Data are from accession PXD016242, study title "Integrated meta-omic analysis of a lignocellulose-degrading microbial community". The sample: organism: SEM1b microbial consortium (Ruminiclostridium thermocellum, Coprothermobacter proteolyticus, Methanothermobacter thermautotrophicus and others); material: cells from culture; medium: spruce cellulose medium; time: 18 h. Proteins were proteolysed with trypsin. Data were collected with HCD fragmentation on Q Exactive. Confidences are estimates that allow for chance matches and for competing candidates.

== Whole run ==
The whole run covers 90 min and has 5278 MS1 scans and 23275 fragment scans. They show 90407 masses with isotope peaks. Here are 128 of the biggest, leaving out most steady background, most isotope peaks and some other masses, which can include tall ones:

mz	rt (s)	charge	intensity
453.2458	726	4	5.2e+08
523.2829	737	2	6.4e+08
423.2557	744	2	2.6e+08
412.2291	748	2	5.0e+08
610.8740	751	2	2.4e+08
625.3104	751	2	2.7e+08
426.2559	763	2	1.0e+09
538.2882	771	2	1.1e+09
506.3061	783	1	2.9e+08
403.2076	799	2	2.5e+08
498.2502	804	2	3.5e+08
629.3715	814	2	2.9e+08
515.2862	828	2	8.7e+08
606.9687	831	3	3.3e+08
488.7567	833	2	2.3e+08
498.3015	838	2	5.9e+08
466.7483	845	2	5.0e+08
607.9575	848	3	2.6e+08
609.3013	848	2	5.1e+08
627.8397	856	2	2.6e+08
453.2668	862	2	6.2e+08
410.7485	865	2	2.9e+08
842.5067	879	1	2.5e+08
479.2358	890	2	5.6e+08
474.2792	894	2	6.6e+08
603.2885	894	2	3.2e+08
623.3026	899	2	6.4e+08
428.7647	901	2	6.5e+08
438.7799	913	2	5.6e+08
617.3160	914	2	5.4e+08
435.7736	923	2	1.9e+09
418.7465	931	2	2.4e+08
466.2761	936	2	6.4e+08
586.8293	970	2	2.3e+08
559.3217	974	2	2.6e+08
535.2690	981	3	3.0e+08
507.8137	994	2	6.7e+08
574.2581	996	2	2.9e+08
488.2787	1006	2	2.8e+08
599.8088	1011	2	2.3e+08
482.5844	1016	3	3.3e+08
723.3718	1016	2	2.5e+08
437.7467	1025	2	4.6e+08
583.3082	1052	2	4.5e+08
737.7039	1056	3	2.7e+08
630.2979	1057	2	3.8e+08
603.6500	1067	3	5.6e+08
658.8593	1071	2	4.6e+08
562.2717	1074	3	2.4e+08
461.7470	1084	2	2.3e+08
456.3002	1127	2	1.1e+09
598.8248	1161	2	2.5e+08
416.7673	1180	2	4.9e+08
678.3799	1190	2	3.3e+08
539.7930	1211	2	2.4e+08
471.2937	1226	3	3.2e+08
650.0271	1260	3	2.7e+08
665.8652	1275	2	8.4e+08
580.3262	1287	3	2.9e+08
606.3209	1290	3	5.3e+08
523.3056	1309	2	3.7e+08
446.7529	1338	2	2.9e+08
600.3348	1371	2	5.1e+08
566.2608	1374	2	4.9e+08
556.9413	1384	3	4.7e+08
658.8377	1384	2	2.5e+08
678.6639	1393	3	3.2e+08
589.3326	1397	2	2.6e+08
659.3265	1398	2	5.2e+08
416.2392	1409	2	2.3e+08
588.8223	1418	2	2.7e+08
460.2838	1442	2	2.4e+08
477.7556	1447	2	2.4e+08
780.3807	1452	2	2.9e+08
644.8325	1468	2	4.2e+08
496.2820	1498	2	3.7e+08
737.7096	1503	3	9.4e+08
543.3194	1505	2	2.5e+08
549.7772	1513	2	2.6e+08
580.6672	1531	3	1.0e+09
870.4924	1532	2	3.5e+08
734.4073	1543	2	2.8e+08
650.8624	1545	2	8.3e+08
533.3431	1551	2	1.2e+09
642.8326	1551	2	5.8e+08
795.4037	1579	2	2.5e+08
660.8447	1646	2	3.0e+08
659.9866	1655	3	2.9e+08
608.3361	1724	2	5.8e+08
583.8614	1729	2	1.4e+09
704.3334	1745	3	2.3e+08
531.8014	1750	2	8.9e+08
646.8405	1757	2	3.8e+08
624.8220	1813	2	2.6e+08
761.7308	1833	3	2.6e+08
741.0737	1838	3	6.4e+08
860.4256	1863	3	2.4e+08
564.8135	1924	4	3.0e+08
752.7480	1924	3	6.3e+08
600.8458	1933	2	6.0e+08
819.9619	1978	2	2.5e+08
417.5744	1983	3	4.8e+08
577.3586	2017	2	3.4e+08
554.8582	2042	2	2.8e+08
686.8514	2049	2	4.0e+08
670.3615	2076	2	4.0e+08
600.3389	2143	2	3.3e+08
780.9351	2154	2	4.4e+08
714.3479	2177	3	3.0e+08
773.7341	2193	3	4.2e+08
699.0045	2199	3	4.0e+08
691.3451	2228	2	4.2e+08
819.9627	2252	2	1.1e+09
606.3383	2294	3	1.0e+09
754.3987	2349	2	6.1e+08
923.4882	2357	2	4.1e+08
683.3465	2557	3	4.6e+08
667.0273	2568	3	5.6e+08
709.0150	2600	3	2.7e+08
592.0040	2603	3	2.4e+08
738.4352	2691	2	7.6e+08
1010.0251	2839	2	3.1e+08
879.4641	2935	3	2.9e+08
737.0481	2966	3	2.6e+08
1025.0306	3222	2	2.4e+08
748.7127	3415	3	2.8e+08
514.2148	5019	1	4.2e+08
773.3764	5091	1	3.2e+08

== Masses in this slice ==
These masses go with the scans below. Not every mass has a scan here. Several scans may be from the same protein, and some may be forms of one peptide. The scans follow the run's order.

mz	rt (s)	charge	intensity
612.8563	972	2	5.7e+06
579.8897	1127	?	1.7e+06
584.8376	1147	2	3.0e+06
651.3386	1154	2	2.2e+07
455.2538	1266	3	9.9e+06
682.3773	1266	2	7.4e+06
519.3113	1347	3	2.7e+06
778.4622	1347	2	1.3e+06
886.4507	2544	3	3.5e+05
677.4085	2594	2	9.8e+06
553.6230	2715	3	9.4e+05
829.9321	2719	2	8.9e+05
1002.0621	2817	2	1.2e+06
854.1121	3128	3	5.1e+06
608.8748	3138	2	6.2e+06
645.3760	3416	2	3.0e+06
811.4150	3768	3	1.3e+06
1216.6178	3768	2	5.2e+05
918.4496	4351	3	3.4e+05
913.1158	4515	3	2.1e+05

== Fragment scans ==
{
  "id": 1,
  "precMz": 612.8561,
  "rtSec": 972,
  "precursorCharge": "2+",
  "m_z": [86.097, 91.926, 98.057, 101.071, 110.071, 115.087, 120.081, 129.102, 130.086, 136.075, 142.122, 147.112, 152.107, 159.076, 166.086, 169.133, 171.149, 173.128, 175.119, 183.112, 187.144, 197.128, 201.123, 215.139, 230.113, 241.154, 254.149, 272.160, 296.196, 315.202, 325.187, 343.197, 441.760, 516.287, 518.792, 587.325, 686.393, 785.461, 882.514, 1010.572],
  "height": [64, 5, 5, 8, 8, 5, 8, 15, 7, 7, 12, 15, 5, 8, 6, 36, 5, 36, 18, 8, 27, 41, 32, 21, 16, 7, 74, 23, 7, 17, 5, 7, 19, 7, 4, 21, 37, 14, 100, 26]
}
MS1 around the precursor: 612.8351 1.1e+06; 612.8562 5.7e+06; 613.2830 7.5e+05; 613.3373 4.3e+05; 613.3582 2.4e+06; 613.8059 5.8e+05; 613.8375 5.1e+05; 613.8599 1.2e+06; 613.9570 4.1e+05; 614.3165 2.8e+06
Candidates, best first:
1. LTGAPVVANNLR: very high
What each peak is: 86.097 = immonium L/I; 159.076 = internal TG; 175.119 = y1; 187.144 = a2; 197.128 = b2-H2O; 215.139 = b2; 230.113 = internal TGA; 254.149 = b3-H2O; 272.160 = b3; 296.196 = internal PVV; 315.202 = a4; 325.187 = b4-H2O; 343.197 = b4; 441.760 = y8^2; 516.287 = y4; 587.325 = y5; 686.393 = y6; 785.461 = y7; 882.514 = y8; 1010.572 = y10

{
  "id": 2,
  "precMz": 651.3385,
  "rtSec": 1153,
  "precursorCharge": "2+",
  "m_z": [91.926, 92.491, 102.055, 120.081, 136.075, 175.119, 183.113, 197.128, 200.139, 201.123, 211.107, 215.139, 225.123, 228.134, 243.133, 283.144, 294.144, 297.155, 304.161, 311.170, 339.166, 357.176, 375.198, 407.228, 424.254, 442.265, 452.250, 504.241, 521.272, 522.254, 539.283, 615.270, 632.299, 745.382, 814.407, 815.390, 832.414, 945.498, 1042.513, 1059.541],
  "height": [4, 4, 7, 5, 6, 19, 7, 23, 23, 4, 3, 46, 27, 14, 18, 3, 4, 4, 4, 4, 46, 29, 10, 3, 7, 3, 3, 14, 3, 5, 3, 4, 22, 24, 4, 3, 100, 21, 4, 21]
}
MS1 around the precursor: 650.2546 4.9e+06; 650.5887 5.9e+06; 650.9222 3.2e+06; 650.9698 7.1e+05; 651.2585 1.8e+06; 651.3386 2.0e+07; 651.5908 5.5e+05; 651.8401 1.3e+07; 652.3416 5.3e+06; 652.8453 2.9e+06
Candidates, best first:
1. ELNISLQEAER: very high
What each peak is: 102.055 = a1; 175.119 = y1; 183.113 = internal IS-H2O; 200.139 = internal LN-CO; 201.123 = internal IS; 215.139 = a2; 225.123 = b2-H2O; 228.134 = internal LN; 243.133 = b2; 304.161 = y2; 339.166 = b3-H2O; 357.176 = b3; 375.198 = y3; 442.265 = internal ISLQ; 452.250 = b4-H2O; 504.241 = y4; 521.272 = y9-H2O^2; 539.283 = b5-H2O; 615.270 = y5-NH3; 632.299 = y5; 745.382 = y6; 814.407 = y7-H2O; 815.390 = y7-NH3; 832.414 = y7; 945.498 = y8; 1042.513 = y9-NH3; 1059.541 = y9

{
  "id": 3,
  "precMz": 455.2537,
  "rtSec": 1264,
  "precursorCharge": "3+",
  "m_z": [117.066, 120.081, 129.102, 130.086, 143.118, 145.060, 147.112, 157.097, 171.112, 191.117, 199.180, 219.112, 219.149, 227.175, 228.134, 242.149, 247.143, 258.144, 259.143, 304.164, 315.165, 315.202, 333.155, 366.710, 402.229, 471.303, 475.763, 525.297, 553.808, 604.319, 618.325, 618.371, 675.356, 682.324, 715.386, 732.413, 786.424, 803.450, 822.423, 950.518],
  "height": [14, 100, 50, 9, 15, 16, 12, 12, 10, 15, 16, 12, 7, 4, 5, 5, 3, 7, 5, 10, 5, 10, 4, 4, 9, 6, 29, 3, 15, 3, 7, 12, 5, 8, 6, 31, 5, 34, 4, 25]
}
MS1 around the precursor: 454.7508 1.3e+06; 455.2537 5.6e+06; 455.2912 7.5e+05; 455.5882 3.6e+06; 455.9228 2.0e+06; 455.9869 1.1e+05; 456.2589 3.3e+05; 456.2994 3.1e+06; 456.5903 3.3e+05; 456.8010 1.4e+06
Candidates, best first:
1. SGLGVFANFRPAK: very high
What each peak is: 117.066 = a2; 120.081 = immonium F; 129.102 = y1-H2O; 130.086 = y1-NH3; 143.118 = internal GL-CO; 145.060 = b2; 147.112 = y1; 157.097 = internal GV; 171.112 = internal GL; 191.117 = internal FA-CO; 219.112 = internal FA; 219.149 = internal VF-CO; 228.134 = internal GLG; 247.143 = internal VF; 258.144 = b3; 304.164 = internal GVF; 315.165 = b4; 315.202 = y3; 333.155 = internal FAN; 366.710 = y6^2; 402.229 = y7^2; 471.303 = y4; 475.763 = y8^2; 525.297 = y9^2; 553.808 = y10^2; 618.371 = y5; 715.386 = y6-NH3; 732.413 = y6; 786.424 = y7-NH3; 803.450 = y7; 950.518 = y8

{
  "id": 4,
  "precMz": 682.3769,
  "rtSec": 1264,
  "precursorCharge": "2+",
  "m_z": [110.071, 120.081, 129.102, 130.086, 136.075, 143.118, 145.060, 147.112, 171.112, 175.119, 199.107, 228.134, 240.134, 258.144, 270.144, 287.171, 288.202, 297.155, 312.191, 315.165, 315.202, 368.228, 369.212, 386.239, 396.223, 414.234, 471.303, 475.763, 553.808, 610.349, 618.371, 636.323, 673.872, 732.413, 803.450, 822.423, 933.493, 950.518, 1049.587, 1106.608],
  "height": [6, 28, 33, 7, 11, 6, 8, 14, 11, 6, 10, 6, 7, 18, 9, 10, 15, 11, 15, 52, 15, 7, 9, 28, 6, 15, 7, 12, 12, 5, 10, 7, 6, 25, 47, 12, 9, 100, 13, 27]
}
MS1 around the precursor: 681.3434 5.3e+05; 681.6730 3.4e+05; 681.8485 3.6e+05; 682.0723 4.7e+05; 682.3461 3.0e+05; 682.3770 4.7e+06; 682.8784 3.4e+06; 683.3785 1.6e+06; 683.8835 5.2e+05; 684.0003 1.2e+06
Same neutral mass as scan 3, in a different charge state and at about the same time. Shared peaks include that scan's y3, y4, y5, y6, y7, y8, y8^2 and y10^2.
Candidates, best first:
1. SGLGVFANFRPAK: very high
What each peak is: 120.081 = immonium F; 129.102 = y1-H2O; 130.086 = y1-NH3; 143.118 = internal GL-CO; 145.060 = b2; 147.112 = y1; 171.112 = internal GL; 228.134 = internal GLG; 240.134 = b3-H2O; 258.144 = b3; 287.171 = a4; 297.155 = b4-H2O; 315.165 = b4; 315.202 = y3; 386.239 = a5; 396.223 = b5-H2O; 414.234 = b5; 471.303 = y4; 475.763 = y8^2; 553.808 = y10^2; 610.349 = y11^2; 618.371 = y5; 732.413 = y6; 803.450 = y7; 933.493 = y8-NH3; 950.518 = y8; 1049.587 = y9; 1106.608 = y10

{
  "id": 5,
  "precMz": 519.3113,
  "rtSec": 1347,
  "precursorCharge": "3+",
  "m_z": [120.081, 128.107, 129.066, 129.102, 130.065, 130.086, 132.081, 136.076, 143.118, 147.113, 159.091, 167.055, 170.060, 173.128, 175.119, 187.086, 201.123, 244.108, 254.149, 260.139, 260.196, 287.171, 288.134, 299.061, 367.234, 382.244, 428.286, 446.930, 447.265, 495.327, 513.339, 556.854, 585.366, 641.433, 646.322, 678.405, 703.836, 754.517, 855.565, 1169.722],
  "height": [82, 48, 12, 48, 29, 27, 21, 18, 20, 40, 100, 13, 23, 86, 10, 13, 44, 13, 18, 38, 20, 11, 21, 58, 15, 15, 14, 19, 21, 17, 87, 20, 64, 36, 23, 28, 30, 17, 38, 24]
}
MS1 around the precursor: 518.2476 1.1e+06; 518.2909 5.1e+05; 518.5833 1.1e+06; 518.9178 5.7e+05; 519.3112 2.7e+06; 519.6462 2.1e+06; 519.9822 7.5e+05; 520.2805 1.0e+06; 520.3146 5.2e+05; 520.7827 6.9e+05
Candidates, best first:
1. VTWGSGLTIKPGVIK: very high
What each peak is: 129.102 = y1-H2O; 130.086 = y1-NH3; 147.113 = y1; 159.091 = immonium W; 173.128 = a2; 201.123 = b2; 244.108 = internal WG; 254.149 = internal PGV; 260.139 = internal TW-CO; 260.196 = y2; 288.134 = internal TW; 367.234 = internal PGVI; 382.244 = internal KPGV; 428.286 = y8^2; 513.339 = y5; 556.854 = y11^2; 585.366 = y12^2; 641.433 = y6; 678.405 = y13^2; 754.517 = y7; 855.565 = y8; 1169.722 = y12

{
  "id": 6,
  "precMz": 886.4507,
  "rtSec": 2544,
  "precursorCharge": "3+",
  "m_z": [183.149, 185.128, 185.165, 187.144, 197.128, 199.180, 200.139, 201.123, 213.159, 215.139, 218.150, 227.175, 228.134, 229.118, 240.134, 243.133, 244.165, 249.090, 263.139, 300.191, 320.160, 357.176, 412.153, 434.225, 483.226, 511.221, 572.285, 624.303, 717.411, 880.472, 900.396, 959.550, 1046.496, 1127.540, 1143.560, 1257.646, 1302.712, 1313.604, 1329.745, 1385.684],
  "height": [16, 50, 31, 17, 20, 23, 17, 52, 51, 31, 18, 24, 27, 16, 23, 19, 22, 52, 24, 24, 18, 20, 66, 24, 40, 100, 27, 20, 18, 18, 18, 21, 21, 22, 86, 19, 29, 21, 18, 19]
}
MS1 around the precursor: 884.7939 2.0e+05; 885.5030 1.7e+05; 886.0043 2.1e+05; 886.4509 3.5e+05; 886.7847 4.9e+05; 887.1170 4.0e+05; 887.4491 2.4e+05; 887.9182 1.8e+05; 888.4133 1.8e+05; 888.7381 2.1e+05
Candidates, best first:
1. IAVSLGDC(cam)ETLIELPAAMTHAGYPK: low
What each peak is: 185.128 = b2; 244.165 = y2; 572.285 = y11^2; 1143.560 = y11; 1385.684 = y13

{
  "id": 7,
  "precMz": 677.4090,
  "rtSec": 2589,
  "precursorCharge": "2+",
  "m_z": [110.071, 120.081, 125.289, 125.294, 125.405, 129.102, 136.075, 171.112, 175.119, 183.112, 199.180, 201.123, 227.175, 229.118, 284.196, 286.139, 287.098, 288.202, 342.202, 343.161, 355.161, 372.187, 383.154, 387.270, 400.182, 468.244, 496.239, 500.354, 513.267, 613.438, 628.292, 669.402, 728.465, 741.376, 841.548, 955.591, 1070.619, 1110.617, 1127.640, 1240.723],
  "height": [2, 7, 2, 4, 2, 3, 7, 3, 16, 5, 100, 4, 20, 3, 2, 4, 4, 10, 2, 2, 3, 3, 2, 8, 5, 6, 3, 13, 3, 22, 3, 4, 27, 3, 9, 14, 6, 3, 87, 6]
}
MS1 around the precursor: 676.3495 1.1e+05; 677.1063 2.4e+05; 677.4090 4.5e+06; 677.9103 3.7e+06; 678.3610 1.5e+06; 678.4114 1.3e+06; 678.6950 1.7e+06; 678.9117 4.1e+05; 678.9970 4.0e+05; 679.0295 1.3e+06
Candidates, best first:
1. IIGDNLDILVLR: very high
What each peak is: 171.112 = internal IG; 175.119 = y1; 199.180 = a2; 201.123 = internal LD-CO; 227.175 = b2; 229.118 = internal LD; 284.196 = b3; 286.139 = internal IGD; 287.098 = internal GDN; 288.202 = y2; 342.202 = internal LDI; 343.161 = internal DNL; 387.270 = y3; 400.182 = internal IGDN; 496.239 = b5-NH3; 500.354 = y4; 513.267 = b5; 613.438 = y5; 728.465 = y6; 741.376 = b7; 841.548 = y7; 955.591 = y8; 1070.619 = y9; 1110.617 = y10-NH3; 1127.640 = y10; 1240.723 = y11

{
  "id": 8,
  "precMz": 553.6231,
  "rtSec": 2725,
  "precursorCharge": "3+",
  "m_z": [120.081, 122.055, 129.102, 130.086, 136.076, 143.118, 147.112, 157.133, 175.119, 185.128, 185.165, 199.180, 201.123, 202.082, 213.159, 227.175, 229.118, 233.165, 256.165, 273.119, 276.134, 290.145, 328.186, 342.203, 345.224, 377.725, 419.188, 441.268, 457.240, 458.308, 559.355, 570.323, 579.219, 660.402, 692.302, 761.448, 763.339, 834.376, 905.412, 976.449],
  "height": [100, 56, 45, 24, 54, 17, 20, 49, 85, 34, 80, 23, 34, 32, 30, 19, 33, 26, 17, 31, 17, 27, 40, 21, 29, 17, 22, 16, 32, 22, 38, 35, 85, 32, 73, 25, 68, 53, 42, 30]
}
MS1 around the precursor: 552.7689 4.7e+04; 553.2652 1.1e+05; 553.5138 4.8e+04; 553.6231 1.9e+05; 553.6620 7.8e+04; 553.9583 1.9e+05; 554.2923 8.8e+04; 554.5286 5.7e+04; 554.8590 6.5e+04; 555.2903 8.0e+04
Candidates, best first:
1. NSALAILAAAALC(cam)EDR: very high
What each peak is: 157.133 = internal AL-CO; 175.119 = y1; 185.128 = internal AL; 199.180 = internal IL-CO; 202.082 = b2; 227.175 = internal IL; 256.165 = internal ALA; 273.119 = b3; 290.145 = y2; 419.188 = y3; 457.240 = b5; 570.323 = b6; 579.219 = y4; 692.302 = y5; 763.339 = y6; 834.376 = y7; 905.412 = y8; 976.449 = y9

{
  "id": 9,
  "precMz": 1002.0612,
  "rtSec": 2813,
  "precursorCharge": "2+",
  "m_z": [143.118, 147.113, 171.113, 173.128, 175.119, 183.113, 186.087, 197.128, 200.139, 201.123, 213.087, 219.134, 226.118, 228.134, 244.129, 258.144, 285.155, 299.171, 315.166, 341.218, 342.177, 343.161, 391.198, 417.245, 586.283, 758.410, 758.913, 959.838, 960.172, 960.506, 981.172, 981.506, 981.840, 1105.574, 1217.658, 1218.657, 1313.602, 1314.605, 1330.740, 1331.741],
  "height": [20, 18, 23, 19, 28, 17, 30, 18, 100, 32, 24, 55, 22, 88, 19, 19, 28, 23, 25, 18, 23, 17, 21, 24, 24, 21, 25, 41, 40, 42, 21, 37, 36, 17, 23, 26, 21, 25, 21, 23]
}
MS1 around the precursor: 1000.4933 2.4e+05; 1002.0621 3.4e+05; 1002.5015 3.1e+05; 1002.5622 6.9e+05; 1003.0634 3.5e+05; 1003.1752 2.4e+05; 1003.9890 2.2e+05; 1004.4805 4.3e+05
Candidates, best first:
1. NLDKDKLNYLINAVGISL: high
What each peak is: 200.139 = a2; 201.123 = y2-H2O; 219.134 = y2; 228.134 = b2; 258.144 = internal GIS; 285.155 = internal NAV; 299.171 = internal INA; 315.166 = a3; 341.218 = internal LIN; 342.177 = internal NAVG; 343.161 = b3; 391.198 = internal LNY; 586.283 = b5; 758.410 = b13^2; 758.913 = b13^2 iso1; 1217.658 = b10; 1218.657 = b10 iso1; 1330.740 = b11; 1331.741 = b11 iso1

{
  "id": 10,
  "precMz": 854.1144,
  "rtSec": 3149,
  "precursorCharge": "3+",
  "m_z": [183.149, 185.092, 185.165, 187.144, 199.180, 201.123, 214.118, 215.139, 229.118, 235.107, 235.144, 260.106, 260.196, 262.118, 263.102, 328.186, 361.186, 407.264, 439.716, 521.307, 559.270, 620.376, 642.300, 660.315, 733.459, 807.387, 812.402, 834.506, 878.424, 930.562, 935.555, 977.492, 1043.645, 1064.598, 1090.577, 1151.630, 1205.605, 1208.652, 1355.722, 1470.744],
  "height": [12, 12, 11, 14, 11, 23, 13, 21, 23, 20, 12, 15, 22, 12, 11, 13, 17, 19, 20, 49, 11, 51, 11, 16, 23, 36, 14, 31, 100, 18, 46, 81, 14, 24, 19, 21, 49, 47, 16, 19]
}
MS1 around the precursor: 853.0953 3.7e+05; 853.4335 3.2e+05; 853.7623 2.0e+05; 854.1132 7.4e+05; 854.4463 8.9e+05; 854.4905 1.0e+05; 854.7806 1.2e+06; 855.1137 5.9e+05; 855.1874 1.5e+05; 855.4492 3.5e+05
Candidates, best first:
1. KVESDTFAVLDFGSETTIVNFLK: very high
What each peak is: 187.144 = internal TI-CO; 201.123 = internal VE-CO; 214.118 = internal VN; 215.139 = internal TI; 229.118 = internal VE; 235.107 = internal DF-CO; 260.196 = y2; 262.118 = internal NF; 263.102 = internal DF; 328.186 = internal VLD; 361.186 = internal VNF; 407.264 = y3; 439.716 = b8^2; 521.307 = y4; 559.270 = b5; 620.376 = y5; 660.315 = b6; 733.459 = y6; 807.387 = b7; 834.506 = y7; 878.424 = b8; 935.555 = y8; 977.492 = b9; 1064.598 = y9; 1090.577 = b10; 1151.630 = y10; 1205.605 = b11; 1208.652 = y11; 1355.722 = y12; 1470.744 = y13

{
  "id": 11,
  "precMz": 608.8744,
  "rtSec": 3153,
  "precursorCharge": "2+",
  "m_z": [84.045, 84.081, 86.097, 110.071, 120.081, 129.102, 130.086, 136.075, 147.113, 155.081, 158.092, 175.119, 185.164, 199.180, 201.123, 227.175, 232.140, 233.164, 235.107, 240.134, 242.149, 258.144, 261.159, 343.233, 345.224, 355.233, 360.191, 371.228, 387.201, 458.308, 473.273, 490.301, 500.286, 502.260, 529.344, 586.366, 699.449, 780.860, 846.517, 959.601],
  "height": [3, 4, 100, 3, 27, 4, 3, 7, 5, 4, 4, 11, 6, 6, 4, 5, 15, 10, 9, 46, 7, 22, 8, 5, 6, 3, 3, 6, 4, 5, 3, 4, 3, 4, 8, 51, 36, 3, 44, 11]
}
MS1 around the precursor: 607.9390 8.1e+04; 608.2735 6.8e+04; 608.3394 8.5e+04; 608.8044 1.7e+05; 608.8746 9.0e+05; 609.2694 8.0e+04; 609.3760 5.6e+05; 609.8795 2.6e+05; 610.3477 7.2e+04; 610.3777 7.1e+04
Candidates, best first:
1. GSLLFLGALLGR: very high
What each peak is: 86.097 = immonium L/I; 120.081 = immonium F; 158.092 = y1-NH3; 175.119 = y1; 199.180 = internal LL-CO; 201.123 = internal SL; 227.175 = internal LL; 232.140 = y2; 233.164 = internal LF-CO; 240.134 = b3-H2O; 242.149 = internal LGA; 258.144 = b3; 261.159 = internal LF; 343.233 = a4; 345.224 = y3; 355.233 = internal LGAL; 371.228 = b4; 458.308 = y4; 500.286 = b5-H2O; 529.344 = y5; 586.366 = y6; 699.449 = y7; 846.517 = y8; 959.601 = y9

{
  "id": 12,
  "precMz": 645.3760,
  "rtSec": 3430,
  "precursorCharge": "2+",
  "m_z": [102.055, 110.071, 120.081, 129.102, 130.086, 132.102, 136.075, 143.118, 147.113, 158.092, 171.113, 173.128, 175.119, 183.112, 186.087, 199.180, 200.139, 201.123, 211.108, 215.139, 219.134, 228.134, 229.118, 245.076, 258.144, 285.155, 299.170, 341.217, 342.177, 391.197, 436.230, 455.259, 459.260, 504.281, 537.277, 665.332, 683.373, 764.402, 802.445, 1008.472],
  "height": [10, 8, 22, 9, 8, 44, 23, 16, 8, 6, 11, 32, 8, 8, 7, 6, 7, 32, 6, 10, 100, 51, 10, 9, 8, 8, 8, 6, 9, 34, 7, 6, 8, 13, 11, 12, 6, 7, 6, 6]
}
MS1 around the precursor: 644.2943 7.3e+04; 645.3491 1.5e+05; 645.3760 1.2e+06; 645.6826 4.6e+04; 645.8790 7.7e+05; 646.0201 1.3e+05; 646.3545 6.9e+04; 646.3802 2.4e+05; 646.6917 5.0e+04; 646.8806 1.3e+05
Candidates, best first:
1. LNYLINAVGISL: very high
What each peak is: 132.102 = y1; 136.075 = immonium Y; 143.118 = internal AV-CO; 158.092 = internal NA-CO; 171.113 = internal AV; 186.087 = internal NA; 200.139 = a2; 201.123 = y2-H2O; 211.108 = b2-NH3; 219.134 = y2; 228.134 = b2; 258.144 = internal GIS; 285.155 = internal NAV; 299.170 = internal INA; 341.217 = internal LIN; 342.177 = internal NAVG; 391.197 = b3; 504.281 = b4; 802.445 = b7

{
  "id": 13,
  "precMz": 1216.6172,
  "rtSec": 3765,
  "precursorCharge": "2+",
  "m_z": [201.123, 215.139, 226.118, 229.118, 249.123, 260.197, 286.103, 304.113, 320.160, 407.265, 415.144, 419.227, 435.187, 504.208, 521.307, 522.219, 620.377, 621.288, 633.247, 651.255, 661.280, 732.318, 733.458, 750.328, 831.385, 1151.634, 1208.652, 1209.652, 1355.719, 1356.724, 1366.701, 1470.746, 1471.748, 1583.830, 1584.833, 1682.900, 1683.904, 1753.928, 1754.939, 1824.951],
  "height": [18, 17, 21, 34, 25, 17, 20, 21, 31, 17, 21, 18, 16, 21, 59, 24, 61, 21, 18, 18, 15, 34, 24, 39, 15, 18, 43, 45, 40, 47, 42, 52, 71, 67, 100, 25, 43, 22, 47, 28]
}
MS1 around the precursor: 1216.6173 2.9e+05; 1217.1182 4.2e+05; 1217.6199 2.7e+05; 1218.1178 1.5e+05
Relative to scan 10, this peptide measures about 128.10 Da lighter. Recurring here: scan 10's y3, y4, y5, y6, y10, y11, y12 and y13. Shifted by that mass: scan 10's b8 to 750.328 (b7 here).
Candidates, best first:
1. VESDTFAVLDFGSETTIVNFLK: very high
What each peak is: 201.123 = a2; 215.139 = internal TI; 229.118 = b2; 249.123 = internal TF; 260.197 = y2; 286.103 = internal SDT-H2O; 304.113 = internal SDT; 320.160 = internal TFA; 407.265 = y3; 419.227 = internal TFAV; 435.187 = internal DTFA; 521.307 = y4; 620.377 = y5; 661.280 = b6-H2O; 732.318 = b7-H2O; 733.458 = y6; 750.328 = b7; 831.385 = b8-H2O; 1151.634 = y10; 1208.652 = y11; 1209.652 = y11 iso1; 1355.719 = y12; 1356.724 = y12 iso1; 1470.746 = y13; 1471.748 = y13 iso1; 1583.830 = y14; 1584.833 = y14 iso1; 1682.900 = y15; 1683.904 = y15 iso1; 1753.928 = y16

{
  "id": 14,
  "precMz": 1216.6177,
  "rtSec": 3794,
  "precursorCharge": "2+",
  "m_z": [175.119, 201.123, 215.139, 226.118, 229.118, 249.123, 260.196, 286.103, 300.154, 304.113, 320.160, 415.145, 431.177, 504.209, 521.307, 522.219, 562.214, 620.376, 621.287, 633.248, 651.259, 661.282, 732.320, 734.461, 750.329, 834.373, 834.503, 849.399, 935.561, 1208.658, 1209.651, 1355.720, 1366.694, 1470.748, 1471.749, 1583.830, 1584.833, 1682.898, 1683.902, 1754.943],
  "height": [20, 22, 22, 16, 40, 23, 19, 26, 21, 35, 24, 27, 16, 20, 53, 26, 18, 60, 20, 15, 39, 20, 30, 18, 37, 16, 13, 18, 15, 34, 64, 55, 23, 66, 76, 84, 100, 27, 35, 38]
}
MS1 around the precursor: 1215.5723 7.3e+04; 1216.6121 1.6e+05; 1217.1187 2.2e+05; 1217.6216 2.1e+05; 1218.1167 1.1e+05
The same precursor as scan 13 and at about the same time. Shared peaks include scan 13's y2, y4, y5, y11, y12, y13, y14 and y15.
Candidates, best first:
1. VESDTFAVLDFGSETTIVNFLK: very high
What each peak is: 201.123 = a2; 215.139 = internal TI; 229.118 = b2; 249.123 = internal TF; 260.196 = y2; 286.103 = internal SDT-H2O; 304.113 = internal SDT; 320.160 = internal TFA; 431.177 = b4; 521.307 = y4; 620.376 = y5; 661.282 = b6-H2O; 732.320 = b7-H2O; 750.329 = b7; 834.503 = y7; 849.399 = b8; 935.561 = y8; 1208.658 = y11; 1355.720 = y12; 1470.748 = y13; 1471.749 = y13 iso1; 1583.830 = y14; 1584.833 = y14 iso1; 1682.898 = y15; 1683.902 = y15 iso1

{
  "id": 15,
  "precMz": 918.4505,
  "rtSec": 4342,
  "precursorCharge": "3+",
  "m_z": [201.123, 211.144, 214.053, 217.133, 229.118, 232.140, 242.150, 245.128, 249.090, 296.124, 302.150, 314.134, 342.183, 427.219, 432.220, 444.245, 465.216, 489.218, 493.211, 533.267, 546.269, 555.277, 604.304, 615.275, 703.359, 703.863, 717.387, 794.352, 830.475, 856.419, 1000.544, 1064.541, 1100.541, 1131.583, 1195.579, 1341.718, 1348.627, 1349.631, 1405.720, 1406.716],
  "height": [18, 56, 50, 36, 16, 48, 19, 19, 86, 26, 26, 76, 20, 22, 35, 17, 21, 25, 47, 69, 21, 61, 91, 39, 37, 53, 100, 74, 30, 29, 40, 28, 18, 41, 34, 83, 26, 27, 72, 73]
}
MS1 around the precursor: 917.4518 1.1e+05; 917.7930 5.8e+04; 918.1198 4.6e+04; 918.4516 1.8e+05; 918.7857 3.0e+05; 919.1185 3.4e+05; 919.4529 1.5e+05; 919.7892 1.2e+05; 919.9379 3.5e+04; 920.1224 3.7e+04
Candidates, best first:
1. TM(ox)PFPGFPTDLQPLMM(ox)SLLATAEGR: very high
What each peak is: 201.123 = internal SL; 211.144 = internal PL; 217.133 = internal PF-CO; 229.118 = internal DL; 232.140 = y2; 242.150 = internal LQ; 245.128 = internal PF; 249.090 = b2; 296.124 = internal PTD-H2O; 302.150 = internal FPG; 314.134 = internal PTD; 342.183 = internal PFP; 427.219 = internal PTDL; 432.220 = y4; 465.216 = a4; 489.218 = internal M(ox)PFP; 493.211 = b4; 533.267 = y5; 546.269 = internal PFPGF; 555.277 = internal PTDLQ; 604.304 = y6; 615.275 = internal PGFPTD; 703.359 = y13^2; 703.863 = y13^2 iso1; 717.387 = y7; 794.352 = b7; 830.475 = y8; 1000.544 = y10-CH4SO; 1064.541 = y10; 1131.583 = y11-CH4SO; 1195.579 = y11; 1341.718 = y13-CH4SO; 1348.627 = b12; 1349.631 = b12 iso1; 1405.720 = y13; 1406.716 = y13 iso1

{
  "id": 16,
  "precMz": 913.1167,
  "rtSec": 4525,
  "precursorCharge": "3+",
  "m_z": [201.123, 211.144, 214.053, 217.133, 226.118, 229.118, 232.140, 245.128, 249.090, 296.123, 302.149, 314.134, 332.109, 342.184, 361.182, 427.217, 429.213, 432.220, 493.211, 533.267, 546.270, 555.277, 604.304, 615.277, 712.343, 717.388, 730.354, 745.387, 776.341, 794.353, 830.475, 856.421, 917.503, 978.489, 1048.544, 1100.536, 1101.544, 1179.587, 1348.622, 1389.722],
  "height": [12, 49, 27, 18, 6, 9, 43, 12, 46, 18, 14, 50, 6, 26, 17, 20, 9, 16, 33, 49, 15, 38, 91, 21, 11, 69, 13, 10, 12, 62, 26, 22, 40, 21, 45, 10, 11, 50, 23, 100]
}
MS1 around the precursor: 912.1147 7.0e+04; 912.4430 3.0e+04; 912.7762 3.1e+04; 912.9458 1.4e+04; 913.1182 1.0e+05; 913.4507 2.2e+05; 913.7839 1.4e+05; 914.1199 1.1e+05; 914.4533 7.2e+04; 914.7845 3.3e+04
Relative to scan 15, this peptide measures about 16.00 Da lighter. Shared peaks include scan 15's b7, b12, y2, y4, y5, y6, y7 and y8. Moved by the same mass: that scan's y10 to 1048.544, y11 to 1179.587, y13 to 1389.722.
Candidates, best first:
1. TM(ox)PFPGFPTDLQPLMMSLLATAEGR: very high
What each peak is: 201.123 = internal SL; 211.144 = internal PL; 217.133 = internal PF-CO; 226.118 = internal QP; 229.118 = internal DL; 232.140 = y2; 245.128 = internal PF; 249.090 = b2; 296.123 = internal PTD-H2O; 302.149 = internal FPG; 314.134 = internal PTD; 342.184 = internal PLM; 361.182 = y3; 427.217 = internal PTDL; 429.213 = b4-CH4SO; 432.220 = y4; 493.211 = b4; 533.267 = y5; 546.270 = internal PFPGF; 555.277 = internal PTDLQ; 604.304 = y6; 615.277 = internal PGFPTD; 717.388 = y7; 730.354 = b7-CH4SO; 776.341 = b7-H2O; 794.353 = b7; 830.475 = y8; 917.503 = y9; 1048.544 = y10; 1179.587 = y11; 1348.622 = b12; 1389.722 = y13

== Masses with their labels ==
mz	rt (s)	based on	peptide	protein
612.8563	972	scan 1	LTGAPVVANNLR	murA
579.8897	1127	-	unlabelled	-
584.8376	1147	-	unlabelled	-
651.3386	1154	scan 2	ELNISLQEAER	Type IV pilus assembly protein PilM (A3DD62)
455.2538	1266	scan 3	SGLGVFANFRPAK	leuB
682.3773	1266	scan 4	SGLGVFANFRPAK	leuB
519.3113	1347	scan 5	VTWGSGLTIKPGVIK	murA
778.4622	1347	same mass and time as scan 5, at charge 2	VTWGSGLTIKPGVIK	murA
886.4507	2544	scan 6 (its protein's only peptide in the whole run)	IAVSLGDC(cam)ETLIELPAAMTHAGYPK (uncertain)	mdeA, if the peptide is right (rests on one peptide)
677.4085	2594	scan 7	IIGDNLDILVLR	leuB
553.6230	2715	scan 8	NSALAILAAAALC(cam)EDR	murA
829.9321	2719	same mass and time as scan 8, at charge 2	NSALAILAAAALC(cam)EDR	murA
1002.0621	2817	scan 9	NLDKDKLNYLINAVGISL	Type IV pilus assembly protein PilM (A3DD62)
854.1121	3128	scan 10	KVESDTFAVLDFGSETTIVNFLK	Type IV pilus assembly protein PilM (A3DD62)
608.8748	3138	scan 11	GSLLFLGALLGR	murA
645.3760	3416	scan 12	LNYLINAVGISL	Type IV pilus assembly protein PilM (A3DD62)
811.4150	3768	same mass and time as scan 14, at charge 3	VESDTFAVLDFGSETTIVNFLK	Type IV pilus assembly protein PilM (A3DD62)
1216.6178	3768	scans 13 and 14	VESDTFAVLDFGSETTIVNFLK	Type IV pilus assembly protein PilM (A3DD62)
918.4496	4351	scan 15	TM(ox)PFPGFPTDLQPLMM(ox)SLLATAEGR	murA
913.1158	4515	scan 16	TM(ox)PFPGFPTDLQPLMMSLLATAEGR	murA

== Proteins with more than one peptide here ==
- Scans 1, 5, 8, 11, 15 and 16: 5 peptides of UDP-N-acetylglucosamine 1-carboxyvinyltransferase (murA, B5Y8H0, Coprothermobacter proteolyticus). These scans cover residues 23-38, 64-78, 92-103, 296-320 and 360-371 of its 425 residues.
- Scans 2, 9, 10, 12, 13 and 14: 5 peptides of Type IV pilus assembly protein PilM (Cthe_0656, A3DD62, Acetivibrio thermocellus). These scans cover residues 200-222, 246-256 and 351-368 of its 368 residues.
- Scans 3, 4 and 7: 2 peptides of 3-isopropylmalate dehydrogenase (leuB, L7VNW4, Thermoclostridium stercorarium). These scans cover residues 102-114 and 129-140 of its 363 residues.